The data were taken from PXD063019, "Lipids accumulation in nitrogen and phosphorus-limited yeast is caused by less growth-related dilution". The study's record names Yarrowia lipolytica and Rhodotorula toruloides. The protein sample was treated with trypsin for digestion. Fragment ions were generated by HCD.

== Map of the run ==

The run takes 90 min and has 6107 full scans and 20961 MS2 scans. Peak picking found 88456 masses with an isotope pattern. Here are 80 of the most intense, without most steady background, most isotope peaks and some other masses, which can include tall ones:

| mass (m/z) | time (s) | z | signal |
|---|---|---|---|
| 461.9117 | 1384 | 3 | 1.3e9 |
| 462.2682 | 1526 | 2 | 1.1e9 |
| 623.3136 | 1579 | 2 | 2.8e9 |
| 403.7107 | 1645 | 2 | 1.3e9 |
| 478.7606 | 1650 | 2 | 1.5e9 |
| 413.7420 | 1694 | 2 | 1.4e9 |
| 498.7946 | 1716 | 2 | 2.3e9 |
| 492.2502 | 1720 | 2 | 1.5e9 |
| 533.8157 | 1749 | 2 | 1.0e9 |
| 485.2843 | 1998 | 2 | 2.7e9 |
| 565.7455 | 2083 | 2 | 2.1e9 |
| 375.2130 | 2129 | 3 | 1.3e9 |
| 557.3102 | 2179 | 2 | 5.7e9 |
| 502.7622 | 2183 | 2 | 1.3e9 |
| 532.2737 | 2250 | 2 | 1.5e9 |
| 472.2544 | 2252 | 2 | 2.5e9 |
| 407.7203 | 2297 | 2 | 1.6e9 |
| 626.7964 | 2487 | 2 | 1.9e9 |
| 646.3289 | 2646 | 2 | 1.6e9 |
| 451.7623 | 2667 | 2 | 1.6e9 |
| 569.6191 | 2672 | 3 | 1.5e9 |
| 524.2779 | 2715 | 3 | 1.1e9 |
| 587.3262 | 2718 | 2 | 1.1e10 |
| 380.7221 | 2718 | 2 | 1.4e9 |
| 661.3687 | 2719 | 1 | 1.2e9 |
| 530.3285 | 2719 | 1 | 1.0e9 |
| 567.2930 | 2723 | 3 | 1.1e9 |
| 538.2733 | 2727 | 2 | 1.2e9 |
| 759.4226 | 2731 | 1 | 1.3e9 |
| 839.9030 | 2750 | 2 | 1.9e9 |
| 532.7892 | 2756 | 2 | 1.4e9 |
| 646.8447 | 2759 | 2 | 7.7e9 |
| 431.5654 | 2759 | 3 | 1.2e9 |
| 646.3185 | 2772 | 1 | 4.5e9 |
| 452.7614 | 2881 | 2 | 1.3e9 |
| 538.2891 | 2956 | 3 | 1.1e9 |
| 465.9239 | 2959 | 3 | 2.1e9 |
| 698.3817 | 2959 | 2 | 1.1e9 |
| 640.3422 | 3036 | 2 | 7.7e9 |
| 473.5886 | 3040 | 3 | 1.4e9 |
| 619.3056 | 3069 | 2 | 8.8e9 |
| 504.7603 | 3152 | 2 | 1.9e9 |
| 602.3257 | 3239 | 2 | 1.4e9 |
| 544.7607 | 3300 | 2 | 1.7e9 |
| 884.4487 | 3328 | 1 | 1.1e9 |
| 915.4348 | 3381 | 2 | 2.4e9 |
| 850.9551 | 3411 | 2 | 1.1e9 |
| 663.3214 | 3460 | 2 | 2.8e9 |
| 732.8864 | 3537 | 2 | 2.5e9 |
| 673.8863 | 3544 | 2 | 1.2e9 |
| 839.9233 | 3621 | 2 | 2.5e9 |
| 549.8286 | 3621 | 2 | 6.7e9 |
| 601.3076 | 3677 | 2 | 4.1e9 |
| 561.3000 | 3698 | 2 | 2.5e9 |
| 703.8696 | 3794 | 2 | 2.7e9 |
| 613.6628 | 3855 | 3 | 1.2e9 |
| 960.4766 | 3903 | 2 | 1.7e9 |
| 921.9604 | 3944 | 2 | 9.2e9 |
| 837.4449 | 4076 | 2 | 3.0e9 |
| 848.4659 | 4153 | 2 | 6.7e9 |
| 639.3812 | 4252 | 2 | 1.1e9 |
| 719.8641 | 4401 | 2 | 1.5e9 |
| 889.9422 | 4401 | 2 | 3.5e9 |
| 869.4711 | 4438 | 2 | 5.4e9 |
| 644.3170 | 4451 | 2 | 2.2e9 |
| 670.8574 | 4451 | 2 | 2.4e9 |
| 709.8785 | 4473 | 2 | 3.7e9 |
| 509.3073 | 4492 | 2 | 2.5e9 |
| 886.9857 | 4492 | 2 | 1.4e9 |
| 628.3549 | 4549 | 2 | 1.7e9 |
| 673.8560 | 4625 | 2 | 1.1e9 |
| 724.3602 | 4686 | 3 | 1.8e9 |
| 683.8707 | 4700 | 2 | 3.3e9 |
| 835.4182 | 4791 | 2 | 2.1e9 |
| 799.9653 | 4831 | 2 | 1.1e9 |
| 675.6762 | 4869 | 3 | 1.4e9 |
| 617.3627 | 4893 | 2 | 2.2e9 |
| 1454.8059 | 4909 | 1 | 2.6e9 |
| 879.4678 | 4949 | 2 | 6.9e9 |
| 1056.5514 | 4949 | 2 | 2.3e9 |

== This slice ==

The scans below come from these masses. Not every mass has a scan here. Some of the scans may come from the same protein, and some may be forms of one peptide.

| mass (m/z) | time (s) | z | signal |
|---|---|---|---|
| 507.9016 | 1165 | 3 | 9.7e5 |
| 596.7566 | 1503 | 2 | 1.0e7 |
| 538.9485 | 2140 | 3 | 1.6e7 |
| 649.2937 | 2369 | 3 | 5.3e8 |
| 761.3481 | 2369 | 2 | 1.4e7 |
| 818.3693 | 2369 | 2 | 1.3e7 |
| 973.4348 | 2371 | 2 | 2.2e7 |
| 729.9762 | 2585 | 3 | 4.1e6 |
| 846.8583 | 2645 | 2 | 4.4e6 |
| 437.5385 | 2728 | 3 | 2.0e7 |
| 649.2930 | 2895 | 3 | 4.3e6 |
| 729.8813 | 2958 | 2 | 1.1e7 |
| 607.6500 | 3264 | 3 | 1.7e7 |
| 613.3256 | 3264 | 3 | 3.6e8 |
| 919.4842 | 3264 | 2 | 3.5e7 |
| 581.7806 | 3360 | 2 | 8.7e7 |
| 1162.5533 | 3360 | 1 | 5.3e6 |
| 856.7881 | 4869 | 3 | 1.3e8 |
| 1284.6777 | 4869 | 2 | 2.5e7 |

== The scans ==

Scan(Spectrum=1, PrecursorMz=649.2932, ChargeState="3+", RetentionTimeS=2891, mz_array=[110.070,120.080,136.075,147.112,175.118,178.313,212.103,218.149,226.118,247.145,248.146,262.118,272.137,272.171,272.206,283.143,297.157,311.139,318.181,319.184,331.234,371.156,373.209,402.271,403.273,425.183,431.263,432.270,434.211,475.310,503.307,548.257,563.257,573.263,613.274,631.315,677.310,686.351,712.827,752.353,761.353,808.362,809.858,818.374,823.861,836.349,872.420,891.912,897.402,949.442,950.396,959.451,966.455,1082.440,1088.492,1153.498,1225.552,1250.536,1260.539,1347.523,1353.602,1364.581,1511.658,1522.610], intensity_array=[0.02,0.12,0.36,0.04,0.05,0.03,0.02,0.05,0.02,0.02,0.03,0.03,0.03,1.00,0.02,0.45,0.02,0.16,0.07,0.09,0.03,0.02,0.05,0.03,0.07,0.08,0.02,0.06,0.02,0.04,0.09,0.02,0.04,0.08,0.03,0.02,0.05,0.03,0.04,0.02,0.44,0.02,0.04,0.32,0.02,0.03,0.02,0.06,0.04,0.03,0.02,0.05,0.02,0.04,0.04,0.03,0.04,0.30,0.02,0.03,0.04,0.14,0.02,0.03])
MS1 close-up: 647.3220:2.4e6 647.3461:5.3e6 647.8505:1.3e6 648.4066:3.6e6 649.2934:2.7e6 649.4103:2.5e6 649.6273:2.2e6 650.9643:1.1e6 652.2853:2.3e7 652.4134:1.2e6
Labelled peaks: 110.070: immonium H, 120.080: immonium F, 136.075: immonium Y, 175.118: y1, 212.103: internal-NP, 226.118: internal-PAG, 262.118: internal-FN, 272.171: y2, 283.143: a2, 297.157: internal-PAGA, 311.139: b2, 425.183: b3, 563.257: internal-PAGAHE, 573.263: y5, 613.274: y11(2+), 677.310: y13(2+), 686.351: y6, 712.827: y14(2+), 752.353: y15-H2O(2+), 761.353: y15(2+), 809.858: y16-NH3(2+), 818.374: y16(2+), 872.420: y8, 891.912: y17(2+), 959.451: y9, 1088.492: y10, 1225.552: y11, 1260.539: b12, 1353.602: y13
Candidate: YFNPAGAHESGEIGEDPR, confident

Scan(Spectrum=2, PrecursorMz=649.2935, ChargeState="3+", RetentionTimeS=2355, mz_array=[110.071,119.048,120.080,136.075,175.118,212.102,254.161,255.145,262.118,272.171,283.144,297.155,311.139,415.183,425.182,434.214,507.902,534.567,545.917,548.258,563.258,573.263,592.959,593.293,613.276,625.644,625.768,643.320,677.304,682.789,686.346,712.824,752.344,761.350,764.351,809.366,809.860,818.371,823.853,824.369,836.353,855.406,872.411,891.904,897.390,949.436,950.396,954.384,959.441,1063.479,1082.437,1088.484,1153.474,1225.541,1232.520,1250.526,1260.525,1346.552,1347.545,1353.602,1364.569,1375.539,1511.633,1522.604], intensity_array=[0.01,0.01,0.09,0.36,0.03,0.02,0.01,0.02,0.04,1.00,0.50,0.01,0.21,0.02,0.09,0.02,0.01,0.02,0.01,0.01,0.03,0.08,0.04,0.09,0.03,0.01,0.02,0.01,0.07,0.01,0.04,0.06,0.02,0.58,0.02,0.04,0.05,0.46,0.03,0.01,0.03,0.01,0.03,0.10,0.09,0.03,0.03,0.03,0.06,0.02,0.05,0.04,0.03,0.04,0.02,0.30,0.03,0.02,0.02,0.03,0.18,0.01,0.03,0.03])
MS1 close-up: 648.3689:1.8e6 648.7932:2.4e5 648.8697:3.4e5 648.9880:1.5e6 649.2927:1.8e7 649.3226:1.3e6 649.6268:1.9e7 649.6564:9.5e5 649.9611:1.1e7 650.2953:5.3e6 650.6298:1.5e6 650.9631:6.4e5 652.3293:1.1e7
The same precursor as scan 1, but 9 min earlier. Shared peaks include that scan's y11, y11(2+), y13, y13(2+), y14(2+), y15(2+), y16(2+) and y17(2+).
Labelled peaks: 110.071: immonium H, 120.080: immonium F, 136.075: immonium Y, 175.118: y1, 212.102: internal-NP, 254.161: y2-H2O, 255.145: y2-NH3, 262.118: internal-FN, 272.171: y2, 283.144: a2, 297.155: internal-PAGA, 311.139: b2, 415.183: internal-IGED, 425.182: b3, 434.214: internal-PAGAH, 507.902: y15(3+), 545.917: y16(3+), 563.258: internal-PAGAHE, 573.263: y5, 613.276: y11(2+), 677.304: y13(2+), 686.346: y6, 712.824: y14(2+), 752.344: y15-H2O(2+), 761.350: y15(2+), 809.366: y16-H2O(2+), 809.860: y16-NH3(2+), 818.371: y16(2+), 872.411: y8, 891.904: y17(2+), 959.441: y9, 1088.484: y10, 1225.541: y11, 1260.525: b12, 1353.602: y13
Candidate: YFNPAGAHESGEIGEDPR, confident

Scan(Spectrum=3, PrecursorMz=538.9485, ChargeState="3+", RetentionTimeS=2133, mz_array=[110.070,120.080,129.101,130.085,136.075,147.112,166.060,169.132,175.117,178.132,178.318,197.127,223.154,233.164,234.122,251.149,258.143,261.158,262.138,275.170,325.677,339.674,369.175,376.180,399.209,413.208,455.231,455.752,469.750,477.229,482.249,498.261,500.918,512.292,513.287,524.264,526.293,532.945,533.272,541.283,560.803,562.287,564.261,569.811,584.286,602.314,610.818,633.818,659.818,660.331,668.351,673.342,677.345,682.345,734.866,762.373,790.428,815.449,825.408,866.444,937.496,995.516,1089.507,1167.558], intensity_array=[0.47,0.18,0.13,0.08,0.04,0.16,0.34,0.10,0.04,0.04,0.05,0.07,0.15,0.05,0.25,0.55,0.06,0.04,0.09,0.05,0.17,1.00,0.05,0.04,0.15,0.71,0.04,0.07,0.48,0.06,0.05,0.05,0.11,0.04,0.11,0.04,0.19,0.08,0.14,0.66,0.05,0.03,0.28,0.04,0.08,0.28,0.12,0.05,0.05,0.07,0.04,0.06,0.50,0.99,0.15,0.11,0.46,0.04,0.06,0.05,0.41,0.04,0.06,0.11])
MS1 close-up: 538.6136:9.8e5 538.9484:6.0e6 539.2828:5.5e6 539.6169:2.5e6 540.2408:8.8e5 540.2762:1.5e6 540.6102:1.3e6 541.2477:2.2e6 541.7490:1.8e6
Labelled peaks: 110.070: immonium H, 120.080: immonium F, 129.101: y1-H2O, 130.085: y1-NH3, 147.112: y1, 233.164: internal-FL-CO, 261.158: internal-FL, 262.138: y2, 339.674: b6(2+), 376.180: y3, 399.209: b3, 413.208: b7(2+), 469.750: b8(2+), 477.229: y4, 513.287: a5, 526.293: b9(2+), 532.945: precursor-H2O(3+), 533.272: precursor-NH3(3+), 541.283: b5, 560.803: b10-H2O(2+), 564.261: y5, 569.811: b10(2+), 660.331: b6-H2O, 668.351: b12-H2O(2+), 677.345: y6, 734.866: b13(2+), 790.428: y7, 825.408: b7, 937.496: y8
Candidate: RQNAAHFLLSTNDK, confident

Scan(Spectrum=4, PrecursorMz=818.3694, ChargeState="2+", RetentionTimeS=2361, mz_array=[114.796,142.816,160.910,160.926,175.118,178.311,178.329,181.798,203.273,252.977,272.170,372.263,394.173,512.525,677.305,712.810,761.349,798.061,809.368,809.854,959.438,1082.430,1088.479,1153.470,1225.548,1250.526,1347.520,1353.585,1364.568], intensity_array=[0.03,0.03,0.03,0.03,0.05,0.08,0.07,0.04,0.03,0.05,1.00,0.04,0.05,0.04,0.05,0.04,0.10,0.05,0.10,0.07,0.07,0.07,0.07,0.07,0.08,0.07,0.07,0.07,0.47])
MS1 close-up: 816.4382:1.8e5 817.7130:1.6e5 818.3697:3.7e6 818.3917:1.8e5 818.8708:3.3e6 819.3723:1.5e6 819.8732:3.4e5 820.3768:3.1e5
Relative to scan 1, this peptide measures about 310.13 Da lighter. Recurring here: scan 1's y1, y2, y9, y10, y11, y13, y14(2+) and y15(2+).
Labelled peaks: 175.118: y1, 272.170: y2, 394.173: b5-NH3, 677.305: b7, 712.810: y14(2+), 761.349: y15(2+), 809.368: precursor-H2O(2+), 809.854: precursor-NH3(2+), 959.438: y9, 1088.479: y10, 1225.548: y11, 1347.520: b14-NH3, 1353.585: y13, 1364.568: b14
Candidate: NPAGAHESGEIGEDPR, confident

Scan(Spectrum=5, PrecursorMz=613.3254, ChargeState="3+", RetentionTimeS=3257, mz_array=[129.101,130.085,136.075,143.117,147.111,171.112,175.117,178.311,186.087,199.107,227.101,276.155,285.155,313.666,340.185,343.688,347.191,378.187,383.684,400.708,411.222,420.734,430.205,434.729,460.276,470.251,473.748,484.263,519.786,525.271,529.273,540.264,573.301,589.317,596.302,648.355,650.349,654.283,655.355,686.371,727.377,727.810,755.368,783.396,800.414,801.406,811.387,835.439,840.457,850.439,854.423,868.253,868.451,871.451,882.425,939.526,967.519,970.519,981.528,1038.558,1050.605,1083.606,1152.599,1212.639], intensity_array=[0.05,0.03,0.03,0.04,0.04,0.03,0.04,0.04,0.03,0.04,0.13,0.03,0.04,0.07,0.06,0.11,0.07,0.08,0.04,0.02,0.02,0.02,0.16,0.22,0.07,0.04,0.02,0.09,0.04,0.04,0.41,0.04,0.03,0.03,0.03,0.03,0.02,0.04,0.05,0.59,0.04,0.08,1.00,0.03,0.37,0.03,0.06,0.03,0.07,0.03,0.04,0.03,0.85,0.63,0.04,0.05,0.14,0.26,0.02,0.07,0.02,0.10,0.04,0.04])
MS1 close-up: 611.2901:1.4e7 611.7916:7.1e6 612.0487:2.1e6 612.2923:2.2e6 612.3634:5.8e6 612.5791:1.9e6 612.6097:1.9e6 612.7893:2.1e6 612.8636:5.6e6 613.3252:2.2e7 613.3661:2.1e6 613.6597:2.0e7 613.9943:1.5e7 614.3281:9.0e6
Labelled peaks: 129.101: y1-H2O, 130.085: y1-NH3, 143.117: internal-VA-CO, 147.111: y1, 171.112: internal-VA, 186.087: internal-AN, 199.107: internal-PE-CO, 227.101: internal-PE, 276.155: y2, 285.155: internal-VAN, 313.666: b6(2+), 340.185: internal-PEL, 343.688: y6(2+), 347.191: y3, 378.187: b7(2+), 400.708: y7(2+), 411.222: internal-PELA, 430.205: b4, 434.729: b8(2+), 460.276: y4, 484.263: b9(2+), 519.786: b10(2+), 529.273: b5, 540.264: internal-PELAE, 589.317: y5, 655.355: y12(2+), 686.371: y6, 727.377: a7, 755.368: b7, 783.396: y7-NH3, 800.414: y7, 840.457: a8, 850.439: b8-H2O, 854.423: y8-NH3, 868.451: b8, 871.451: y8, 939.526: a9, 967.519: b9, 970.519: y9, 1038.558: b10, 1083.606: y10, 1152.599: b11, 1212.639: y11
Candidate: RTGDVPELVANPELAEK, confident

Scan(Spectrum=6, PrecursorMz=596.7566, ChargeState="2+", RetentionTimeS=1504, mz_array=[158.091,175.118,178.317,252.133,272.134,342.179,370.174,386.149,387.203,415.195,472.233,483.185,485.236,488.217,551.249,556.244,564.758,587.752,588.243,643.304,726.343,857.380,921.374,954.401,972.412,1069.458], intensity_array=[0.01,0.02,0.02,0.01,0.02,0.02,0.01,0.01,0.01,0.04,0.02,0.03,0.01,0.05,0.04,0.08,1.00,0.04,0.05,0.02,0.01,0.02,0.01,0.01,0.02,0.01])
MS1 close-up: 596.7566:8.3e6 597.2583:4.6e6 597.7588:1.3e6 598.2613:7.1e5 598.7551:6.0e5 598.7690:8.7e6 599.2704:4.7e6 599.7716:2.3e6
Labelled peaks: 158.091: y1-NH3, 175.118: y1, 272.134: b2, 386.149: y2-NH3, 564.758: precursor-CH4SO(2+), 587.752: precursor-H2O(2+), 588.243: precursor-NH3(2+), 643.304: b5, 726.343: b6-CH4SO, 857.380: y6-CH4SO, 921.374: y6, 954.401: b7-CH4SO, 972.412: y7-CH4SO
Candidate: RDLEEM[Oxidation]C[Nethylmaleimide]R, fairly confident

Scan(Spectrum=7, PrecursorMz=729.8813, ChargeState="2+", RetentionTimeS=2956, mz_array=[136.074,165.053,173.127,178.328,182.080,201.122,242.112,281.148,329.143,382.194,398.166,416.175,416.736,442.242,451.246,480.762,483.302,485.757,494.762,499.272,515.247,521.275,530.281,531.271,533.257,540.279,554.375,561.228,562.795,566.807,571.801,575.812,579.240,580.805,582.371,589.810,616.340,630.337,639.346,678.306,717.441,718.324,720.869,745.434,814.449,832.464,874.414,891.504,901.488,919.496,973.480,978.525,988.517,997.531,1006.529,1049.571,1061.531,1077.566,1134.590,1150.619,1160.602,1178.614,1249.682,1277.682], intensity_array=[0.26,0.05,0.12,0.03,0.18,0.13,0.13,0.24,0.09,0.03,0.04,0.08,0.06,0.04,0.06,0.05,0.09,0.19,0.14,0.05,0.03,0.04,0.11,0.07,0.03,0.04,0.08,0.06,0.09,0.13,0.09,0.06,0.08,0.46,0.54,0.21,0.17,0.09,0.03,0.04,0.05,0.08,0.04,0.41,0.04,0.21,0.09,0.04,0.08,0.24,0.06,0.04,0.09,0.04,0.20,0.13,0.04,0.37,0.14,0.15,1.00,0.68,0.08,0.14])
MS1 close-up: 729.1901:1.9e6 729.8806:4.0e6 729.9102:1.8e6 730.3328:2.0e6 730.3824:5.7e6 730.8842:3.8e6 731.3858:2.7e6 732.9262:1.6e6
Labelled peaks: 136.074: immonium Y, 173.127: internal-TV-CO, 182.080: y1, 201.122: internal-TV, 281.148: y2, 382.194: y3, 416.736: b7(2+), 451.246: b8-H2O(2+), 483.302: b4, 494.762: b9-H2O(2+), 530.281: b10-H2O(2+), 554.375: a5, 580.805: b11-H2O(2+), 582.371: b5, 589.810: b11(2+), 630.337: b12-H2O(2+), 639.346: b12(2+), 717.441: a6, 720.869: precursor-H2O(2+), 745.434: b6, 814.449: b7-H2O, 832.464: b7, 891.504: a8, 901.488: b8-H2O, 919.496: b8, 988.517: b9-H2O, 1006.529: b9, 1049.571: a10, 1077.566: b10, 1150.619: a11, 1160.602: b11-H2O, 1178.614: b11, 1249.682: a12, 1277.682: b12
Candidate: VRNLVYSSSATVY, confident

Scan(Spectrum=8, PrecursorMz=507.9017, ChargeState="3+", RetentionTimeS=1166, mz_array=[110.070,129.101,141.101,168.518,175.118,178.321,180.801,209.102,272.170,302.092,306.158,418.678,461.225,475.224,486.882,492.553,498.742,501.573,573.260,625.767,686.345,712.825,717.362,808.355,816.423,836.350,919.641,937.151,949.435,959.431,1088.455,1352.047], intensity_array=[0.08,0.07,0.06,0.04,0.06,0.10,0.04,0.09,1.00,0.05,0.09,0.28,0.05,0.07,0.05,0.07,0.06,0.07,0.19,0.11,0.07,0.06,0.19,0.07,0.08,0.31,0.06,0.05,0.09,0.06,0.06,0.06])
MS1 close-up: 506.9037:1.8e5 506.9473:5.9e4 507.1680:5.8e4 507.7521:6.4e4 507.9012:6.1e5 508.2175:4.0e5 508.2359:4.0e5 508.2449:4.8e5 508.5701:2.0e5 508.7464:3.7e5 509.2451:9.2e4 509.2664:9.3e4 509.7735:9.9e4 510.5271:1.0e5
Relative to scan 4, this peptide measures about 114.04 Da lighter. Shared peaks include that scan's y1, y2, y9 and y14(2+).
Labelled peaks: 110.070: immonium H, 141.101: a2, 175.118: y1, 209.102: internal-AH, 272.170: y2, 418.678: b9(2+), 475.224: b10(2+), 573.260: y5, 625.767: b13(2+), 686.345: y6, 712.825: y14(2+), 808.355: a9, 836.350: b9, 949.435: b10, 959.431: y9
Candidate: PAGAHESGEIGEDPR, fairly confident

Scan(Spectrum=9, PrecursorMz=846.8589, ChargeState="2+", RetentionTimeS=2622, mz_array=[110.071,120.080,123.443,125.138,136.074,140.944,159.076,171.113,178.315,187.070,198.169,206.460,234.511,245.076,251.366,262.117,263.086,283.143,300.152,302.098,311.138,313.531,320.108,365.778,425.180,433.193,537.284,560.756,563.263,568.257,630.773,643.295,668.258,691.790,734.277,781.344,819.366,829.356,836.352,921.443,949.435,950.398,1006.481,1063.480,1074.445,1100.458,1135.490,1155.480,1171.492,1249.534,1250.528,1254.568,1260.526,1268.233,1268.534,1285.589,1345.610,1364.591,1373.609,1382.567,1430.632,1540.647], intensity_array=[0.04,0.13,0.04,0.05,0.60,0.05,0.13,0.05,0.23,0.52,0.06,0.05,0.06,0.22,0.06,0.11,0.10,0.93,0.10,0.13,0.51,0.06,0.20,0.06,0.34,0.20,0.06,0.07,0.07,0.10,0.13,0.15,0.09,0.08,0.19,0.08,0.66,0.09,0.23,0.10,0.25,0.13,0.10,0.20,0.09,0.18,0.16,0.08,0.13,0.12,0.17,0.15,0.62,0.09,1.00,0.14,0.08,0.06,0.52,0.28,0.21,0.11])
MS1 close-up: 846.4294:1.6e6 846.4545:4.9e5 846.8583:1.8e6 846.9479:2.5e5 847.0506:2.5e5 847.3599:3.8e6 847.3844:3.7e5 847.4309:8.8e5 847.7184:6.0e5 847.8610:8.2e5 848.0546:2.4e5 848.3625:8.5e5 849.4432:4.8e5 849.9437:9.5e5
Against scan 1, this peptide measures about 253.15 Da lighter. The peaks in common include that scan's b2, b3 and b12. Shifted by that mass, divided by the ion's charge: scan 1's y5 to 320.108 (y3 here), y6 to 433.193 (y4 here), y13 to 1100.458 (y11 here), y16(2+) to 691.790 (y14(2+) here).
Labelled peaks: 110.071: immonium H, 120.080: immonium F, 136.074: immonium Y, 159.076: internal-GE-CO, 171.113: internal-IG, 187.070: internal-GE, 245.076: y2-H2O, 262.117: internal-FN, 263.086: y2, 283.143: a2, 302.098: y3-H2O, 311.138: b2, 320.108: y3, 425.180: b3, 433.193: y4, 630.773: b12(2+), 691.790: y14(2+), 1100.458: y11, 1171.492: y12, 1250.528: y13-H2O, 1260.526: b12, 1268.534: y13, 1345.610: a13, 1373.609: b13, 1382.567: y14, 1430.632: b14
Candidate: YFNPAGAHESGEIGED, confident

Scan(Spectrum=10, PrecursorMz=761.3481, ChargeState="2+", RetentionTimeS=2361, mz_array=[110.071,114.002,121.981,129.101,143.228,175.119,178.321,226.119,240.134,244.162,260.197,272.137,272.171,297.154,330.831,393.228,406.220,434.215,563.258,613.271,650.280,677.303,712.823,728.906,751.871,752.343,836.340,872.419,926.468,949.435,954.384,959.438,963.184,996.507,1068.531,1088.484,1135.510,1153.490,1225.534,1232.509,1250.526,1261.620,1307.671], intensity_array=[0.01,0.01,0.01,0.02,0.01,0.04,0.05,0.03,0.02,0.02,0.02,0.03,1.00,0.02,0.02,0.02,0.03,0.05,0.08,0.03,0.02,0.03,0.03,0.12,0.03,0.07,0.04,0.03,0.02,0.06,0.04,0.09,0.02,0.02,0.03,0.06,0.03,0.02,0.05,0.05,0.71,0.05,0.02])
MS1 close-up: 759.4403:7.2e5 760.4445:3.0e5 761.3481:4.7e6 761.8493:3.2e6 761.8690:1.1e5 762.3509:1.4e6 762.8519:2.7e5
Same neutral mass as scan 8, in a different charge state, but 20 min later. Recurring here: scan 8's b9, b10, y1, y2, y9 and y14(2+).
Labelled peaks: 110.071: immonium H, 175.119: y1, 226.119: b3, 272.171: y2, 297.154: b4, 406.220: a5, 434.215: b5, 563.258: b6, 613.271: y11(2+), 650.280: b7, 677.303: y13(2+), 712.823: y14(2+), 752.343: precursor-H2O(2+), 836.340: b9, 872.419: y8, 949.435: b10, 959.438: y9, 1088.484: y10, 1135.510: b12, 1225.534: y11, 1232.509: b13-H2O, 1250.526: b13
Candidate: PAGAHESGEIGEDPR, confident

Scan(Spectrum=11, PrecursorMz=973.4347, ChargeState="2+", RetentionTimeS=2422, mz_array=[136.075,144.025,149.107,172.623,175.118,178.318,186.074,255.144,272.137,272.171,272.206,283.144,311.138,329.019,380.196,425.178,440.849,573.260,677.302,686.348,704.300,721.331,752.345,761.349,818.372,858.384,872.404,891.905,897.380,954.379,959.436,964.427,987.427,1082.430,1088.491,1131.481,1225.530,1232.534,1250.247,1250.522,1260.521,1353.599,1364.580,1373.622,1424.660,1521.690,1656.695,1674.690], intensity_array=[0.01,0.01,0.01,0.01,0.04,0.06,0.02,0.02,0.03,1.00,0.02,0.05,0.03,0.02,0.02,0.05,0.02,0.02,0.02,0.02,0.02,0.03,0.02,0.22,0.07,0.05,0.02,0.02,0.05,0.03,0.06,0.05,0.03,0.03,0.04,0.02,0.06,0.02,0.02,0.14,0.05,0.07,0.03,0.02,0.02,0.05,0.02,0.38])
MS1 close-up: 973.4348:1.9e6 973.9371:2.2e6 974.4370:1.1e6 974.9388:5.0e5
The same neutral mass as scan 1, in a different charge state, but 8 min earlier. Shared peaks include scan 1's y9, y10, y11, y13, y13(2+), y15(2+), y16(2+) and y17(2+).
Labelled peaks: 136.075: immonium Y, 175.118: y1, 255.144: y2-NH3, 272.171: y2, 283.144: a2, 311.138: b2, 425.178: b3, 573.260: y5, 677.302: y13(2+), 686.348: y6, 704.300: b7-NH3, 721.331: b7, 752.345: y15-H2O(2+), 761.349: y15(2+), 818.372: y16(2+), 858.384: b8, 872.404: y8, 891.905: y17(2+), 959.436: y9, 964.427: precursor-H2O(2+), 987.427: b9, 1088.491: y10, 1131.481: b11, 1225.530: y11, 1232.534: a12, 1260.521: b12, 1353.599: y13, 1373.622: b13, 1424.660: y14, 1521.690: y15, 1656.695: b16-H2O, 1674.690: b16
Candidate: YFNPAGAHESGEIGEDPR, confident

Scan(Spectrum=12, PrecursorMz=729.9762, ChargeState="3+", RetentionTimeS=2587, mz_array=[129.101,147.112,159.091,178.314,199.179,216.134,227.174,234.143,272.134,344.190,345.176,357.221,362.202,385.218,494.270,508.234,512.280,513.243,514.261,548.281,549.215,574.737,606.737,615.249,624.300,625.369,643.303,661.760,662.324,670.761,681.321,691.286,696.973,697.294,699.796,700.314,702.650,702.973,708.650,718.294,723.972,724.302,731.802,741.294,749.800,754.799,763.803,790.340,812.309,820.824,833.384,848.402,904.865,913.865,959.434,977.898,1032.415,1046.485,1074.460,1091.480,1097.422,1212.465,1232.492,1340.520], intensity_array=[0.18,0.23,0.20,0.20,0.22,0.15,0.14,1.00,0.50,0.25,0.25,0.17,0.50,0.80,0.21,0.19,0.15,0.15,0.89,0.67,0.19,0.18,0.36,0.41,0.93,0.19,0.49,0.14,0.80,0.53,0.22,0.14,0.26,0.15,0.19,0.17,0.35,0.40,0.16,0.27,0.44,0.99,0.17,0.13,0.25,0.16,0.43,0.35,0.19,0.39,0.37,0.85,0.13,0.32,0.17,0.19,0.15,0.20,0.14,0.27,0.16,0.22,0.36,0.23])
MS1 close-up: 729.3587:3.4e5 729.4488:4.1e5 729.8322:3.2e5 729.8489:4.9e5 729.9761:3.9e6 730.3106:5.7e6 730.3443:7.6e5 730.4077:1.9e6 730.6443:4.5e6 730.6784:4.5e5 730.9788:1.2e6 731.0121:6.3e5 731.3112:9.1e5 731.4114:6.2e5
Labelled peaks: 129.101: y1-H2O, 147.112: y1, 159.091: immonium W, 216.134: y2-H2O, 234.143: y2, 272.134: b2, 344.190: y3-H2O, 345.176: y3-NH3, 357.221: a3, 362.202: y3, 385.218: b3, 514.261: b4, 548.281: y4, 549.215: b8(2+), 606.737: b9(2+), 624.300: y9(2+), 643.303: b5, 661.760: b10-H2O(2+), 662.324: y5, 670.761: b10(2+), 691.286: y10-NH3(2+), 699.796: y10(2+), 723.972: precursor-H2O(3+), 724.302: precursor-NH3(3+), 754.799: b11-H2O(2+), 763.803: b11(2+), 790.340: b6, 812.309: b12-NH3(2+), 820.824: b12(2+), 848.402: y6, 904.865: b13-H2O(2+), 913.865: b13(2+), 959.434: y7-NH3, 977.898: b14(2+), 1074.460: y8-NH3, 1091.480: y8, 1097.422: b8, 1212.465: b9, 1340.520: b10
Candidate: RDLEEM[Oxidation]C[Trioxidation]RDQWNWQSK, fairly confident

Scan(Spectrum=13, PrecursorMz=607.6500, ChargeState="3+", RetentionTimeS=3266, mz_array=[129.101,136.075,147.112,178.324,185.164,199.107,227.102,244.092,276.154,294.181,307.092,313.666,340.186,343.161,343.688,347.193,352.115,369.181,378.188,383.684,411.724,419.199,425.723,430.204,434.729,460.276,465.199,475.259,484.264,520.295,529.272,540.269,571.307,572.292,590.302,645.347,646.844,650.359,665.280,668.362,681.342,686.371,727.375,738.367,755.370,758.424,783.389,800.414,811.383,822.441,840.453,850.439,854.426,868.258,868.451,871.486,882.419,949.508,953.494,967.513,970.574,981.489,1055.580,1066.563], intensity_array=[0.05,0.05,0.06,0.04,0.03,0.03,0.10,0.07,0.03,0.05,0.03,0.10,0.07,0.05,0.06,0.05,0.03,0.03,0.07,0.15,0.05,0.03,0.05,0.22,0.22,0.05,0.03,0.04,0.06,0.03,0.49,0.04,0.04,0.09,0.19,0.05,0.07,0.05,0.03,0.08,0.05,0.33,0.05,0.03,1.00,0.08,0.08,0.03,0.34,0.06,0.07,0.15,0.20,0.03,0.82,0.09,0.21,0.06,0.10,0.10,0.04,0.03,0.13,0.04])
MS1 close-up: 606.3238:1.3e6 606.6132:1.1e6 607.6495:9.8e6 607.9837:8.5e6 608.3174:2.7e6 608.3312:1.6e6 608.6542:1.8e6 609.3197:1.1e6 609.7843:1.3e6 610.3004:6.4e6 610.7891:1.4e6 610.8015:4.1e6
Compared with scan 5, this peptide measures about 17.03 Da lighter. Recurring here: that scan's b9, b9(2+), y1, y2, y3, y4, y6 and y6(2+). Shifted by that mass, divided by the ion's charge: scan 5's y7 to 783.389, y8 to 854.426, y9 to 953.494, y12(2+) to 646.844.
Labelled peaks: 129.101: y1-H2O, 147.112: y1, 199.107: internal-PE-CO, 227.102: internal-PE, 276.154: y2, 313.666: b6(2+), 340.186: internal-PEL, 343.688: y6(2+), 347.193: y3, 369.181: b7-H2O(2+), 378.188: b7(2+), 383.684: y7-NH3(2+), 419.199: y8-NH3(2+), 425.723: b8-H2O(2+), 430.204: b4, 434.729: b8(2+), 460.276: y4, 475.259: b9-H2O(2+), 484.264: b9(2+), 529.272: b5, 540.269: internal-PELAE, 571.307: y5-H2O, 572.292: y5-NH3, 646.844: y12(2+), 668.362: y6-H2O, 681.342: b13(2+), 686.371: y6, 727.375: a7, 755.370: b7, 783.389: y7, 840.453: a8, 850.439: b8-H2O, 854.426: y8, 868.451: b8, 949.508: b9-H2O, 953.494: y9, 967.513: b9
Candidate: RTGDVPELVAN[Ammonia-loss]PELAEK, leaning

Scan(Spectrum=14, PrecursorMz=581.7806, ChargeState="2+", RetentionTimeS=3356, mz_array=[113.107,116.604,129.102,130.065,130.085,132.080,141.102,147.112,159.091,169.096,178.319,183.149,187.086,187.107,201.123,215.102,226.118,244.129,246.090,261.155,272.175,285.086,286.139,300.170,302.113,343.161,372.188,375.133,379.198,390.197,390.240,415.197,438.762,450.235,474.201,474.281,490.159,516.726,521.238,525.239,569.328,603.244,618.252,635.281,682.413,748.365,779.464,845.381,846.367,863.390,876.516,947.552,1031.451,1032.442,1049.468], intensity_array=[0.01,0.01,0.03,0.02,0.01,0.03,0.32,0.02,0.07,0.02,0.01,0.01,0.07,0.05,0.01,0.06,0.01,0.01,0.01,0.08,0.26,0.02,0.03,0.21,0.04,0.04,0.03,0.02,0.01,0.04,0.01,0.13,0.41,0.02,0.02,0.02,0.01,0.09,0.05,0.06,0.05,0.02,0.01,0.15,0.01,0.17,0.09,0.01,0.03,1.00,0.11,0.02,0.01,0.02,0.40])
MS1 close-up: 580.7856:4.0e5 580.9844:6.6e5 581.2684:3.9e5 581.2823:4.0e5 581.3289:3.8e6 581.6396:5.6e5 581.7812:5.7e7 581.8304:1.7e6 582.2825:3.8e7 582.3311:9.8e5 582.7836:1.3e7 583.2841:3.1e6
Labelled peaks: 129.102: y1-H2O, 130.085: y1-NH3, 147.112: y1, 159.091: immonium W, 244.129: y2-NH3, 246.090: internal-NM, 261.155: y2, 272.175: a2, 300.170: b2, 302.113: internal-WD, 343.161: internal-DIN, 372.188: y3-H2O, 375.133: internal-NME, 390.197: y3, 415.197: b3, 474.201: internal-DINM, 516.726: y8-NH3(2+), 521.238: y4, 525.239: y8(2+), 618.252: y5-NH3, 635.281: y5, 748.365: y6, 845.381: y7-H2O, 846.367: y7-NH3, 863.390: y7, 1031.451: y8-H2O, 1032.442: y8-NH3, 1049.468: y8
Candidate: IWDINMENK, confident

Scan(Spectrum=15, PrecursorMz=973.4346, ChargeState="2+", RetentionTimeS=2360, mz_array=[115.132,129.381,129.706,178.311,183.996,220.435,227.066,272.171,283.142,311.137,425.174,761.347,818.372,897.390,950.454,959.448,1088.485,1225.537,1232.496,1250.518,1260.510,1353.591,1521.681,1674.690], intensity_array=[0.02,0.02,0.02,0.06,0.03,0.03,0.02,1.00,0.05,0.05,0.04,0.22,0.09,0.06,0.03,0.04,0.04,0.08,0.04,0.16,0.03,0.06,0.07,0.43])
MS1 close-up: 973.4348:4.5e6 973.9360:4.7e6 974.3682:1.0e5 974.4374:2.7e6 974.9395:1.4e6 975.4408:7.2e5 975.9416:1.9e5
The same precursor as scan 11. Recurring here: scan 11's y2, y9, y10, y11, y13, y15, y15(2+) and y16(2+).
Labelled peaks: 272.171: y2, 283.142: a2, 311.137: b2, 425.174: b3, 761.347: y15(2+), 818.372: y16(2+), 959.448: y9, 1088.485: y10, 1225.537: y11, 1260.510: b12, 1353.591: y13, 1521.681: y15, 1674.690: b16
Candidate: YFNPAGAHESGEIGEDPR, fairly confident

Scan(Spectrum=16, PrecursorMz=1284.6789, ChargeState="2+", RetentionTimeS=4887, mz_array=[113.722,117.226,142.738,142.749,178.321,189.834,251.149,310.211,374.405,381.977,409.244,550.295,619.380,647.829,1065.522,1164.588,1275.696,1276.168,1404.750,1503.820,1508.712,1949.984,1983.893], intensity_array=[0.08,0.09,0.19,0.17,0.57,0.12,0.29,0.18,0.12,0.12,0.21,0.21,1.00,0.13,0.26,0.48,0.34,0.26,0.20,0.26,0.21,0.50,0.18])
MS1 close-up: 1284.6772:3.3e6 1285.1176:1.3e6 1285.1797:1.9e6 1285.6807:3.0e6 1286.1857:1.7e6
Labelled peaks: 251.149: b2, 310.211: internal-VPI, 409.244: y3, 550.295: b5, 619.380: y5, 1065.522: b10, 1164.588: b11, 1275.696: precursor-H2O(2+), 1276.168: precursor-NH3(2+), 1404.750: y13, 1503.820: y14, 1508.712: b14, 1949.984: b19
Candidate: HLEGLSGEEIVNTELATGVPIVYK, fairly confident

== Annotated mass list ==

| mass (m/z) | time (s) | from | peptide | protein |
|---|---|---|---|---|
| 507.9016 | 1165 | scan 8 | PAGAHESGEIGEDPR | UDP-glucose 4-epimerase (A0A0K3C7N3) |
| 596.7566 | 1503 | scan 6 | RDLEEM[Oxidation]C[Nethylmaleimide]R | UDP-glucose 4-epimerase (A0A0K3C7N3) |
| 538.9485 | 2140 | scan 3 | RQNAAHFLLSTNDK | Protein phosphatase PP2A regulatory subunit B (A0A511KC36) |
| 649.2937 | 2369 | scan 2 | YFNPAGAHESGEIGEDPR | UDP-glucose 4-epimerase (A0A0K3C7N3) |
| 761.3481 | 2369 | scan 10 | PAGAHESGEIGEDPR | UDP-glucose 4-epimerase (A0A0K3C7N3) |
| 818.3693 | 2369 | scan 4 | NPAGAHESGEIGEDPR | UDP-glucose 4-epimerase (A0A0K3C7N3) |
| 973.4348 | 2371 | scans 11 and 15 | YFNPAGAHESGEIGEDPR | UDP-glucose 4-epimerase (A0A0K3C7N3) |
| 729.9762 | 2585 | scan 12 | RDLEEM[Oxidation]C[Trioxidation]RDQWNWQSK | UDP-glucose 4-epimerase (A0A0K3C7N3) |
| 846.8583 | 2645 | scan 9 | YFNPAGAHESGEIGED | UDP-glucose 4-epimerase (A0A0K3C7N3) |
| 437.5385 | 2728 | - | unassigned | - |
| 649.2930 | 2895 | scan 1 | YFNPAGAHESGEIGEDPR | UDP-glucose 4-epimerase (A0A0K3C7N3) |
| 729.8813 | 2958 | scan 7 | VRNLVYSSSATVY | UDP-glucose 4-epimerase (A0A0K3C7N3) |
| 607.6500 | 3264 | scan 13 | RTGDVPELVAN[Ammonia-loss]PELAEK (uncertain) | UDP-glucose 4-epimerase (A0A0K3C7N3), if the peptide is right |
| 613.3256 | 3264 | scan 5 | RTGDVPELVANPELAEK | UDP-glucose 4-epimerase (A0A0K3C7N3) |
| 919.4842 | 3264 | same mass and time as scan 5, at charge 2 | RTGDVPELVANPELAEK | UDP-glucose 4-epimerase (A0A0K3C7N3) |
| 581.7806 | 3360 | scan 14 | IWDINMENK | Protein phosphatase PP2A regulatory subunit B (A0A511KC36) |
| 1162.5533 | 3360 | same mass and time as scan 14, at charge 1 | IWDINMENK | Protein phosphatase PP2A regulatory subunit B (A0A511KC36) |
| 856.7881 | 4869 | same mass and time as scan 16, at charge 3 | HLEGLSGEEIVNTELATGVPIVYK | Phosphoglycerate mutase (A0A0K3CRQ8) |
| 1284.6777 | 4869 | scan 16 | HLEGLSGEEIVNTELATGVPIVYK | Phosphoglycerate mutase (A0A0K3CRQ8) |

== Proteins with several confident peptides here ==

- Scans 1, 2, 4, 5, 6, 7, 8, 9, 10, 11, 12 and 15: 8 peptides of UDP-glucose 4-epimerase (FGENESH: predicted gene_1.533, A0A0K3C7N3). These scans cover residues 140-152, 200-217, 332-348 and 356-371 of its 380 residues. Scan 13 may belong here too.
- Scans 3 and 14: 2 peptides of Protein phosphatase PP2A regulatory subunit B (Rt10032_c03g1552, A0A511KC36). These scans cover residues 103-116 and 343-351 of its 514 residues.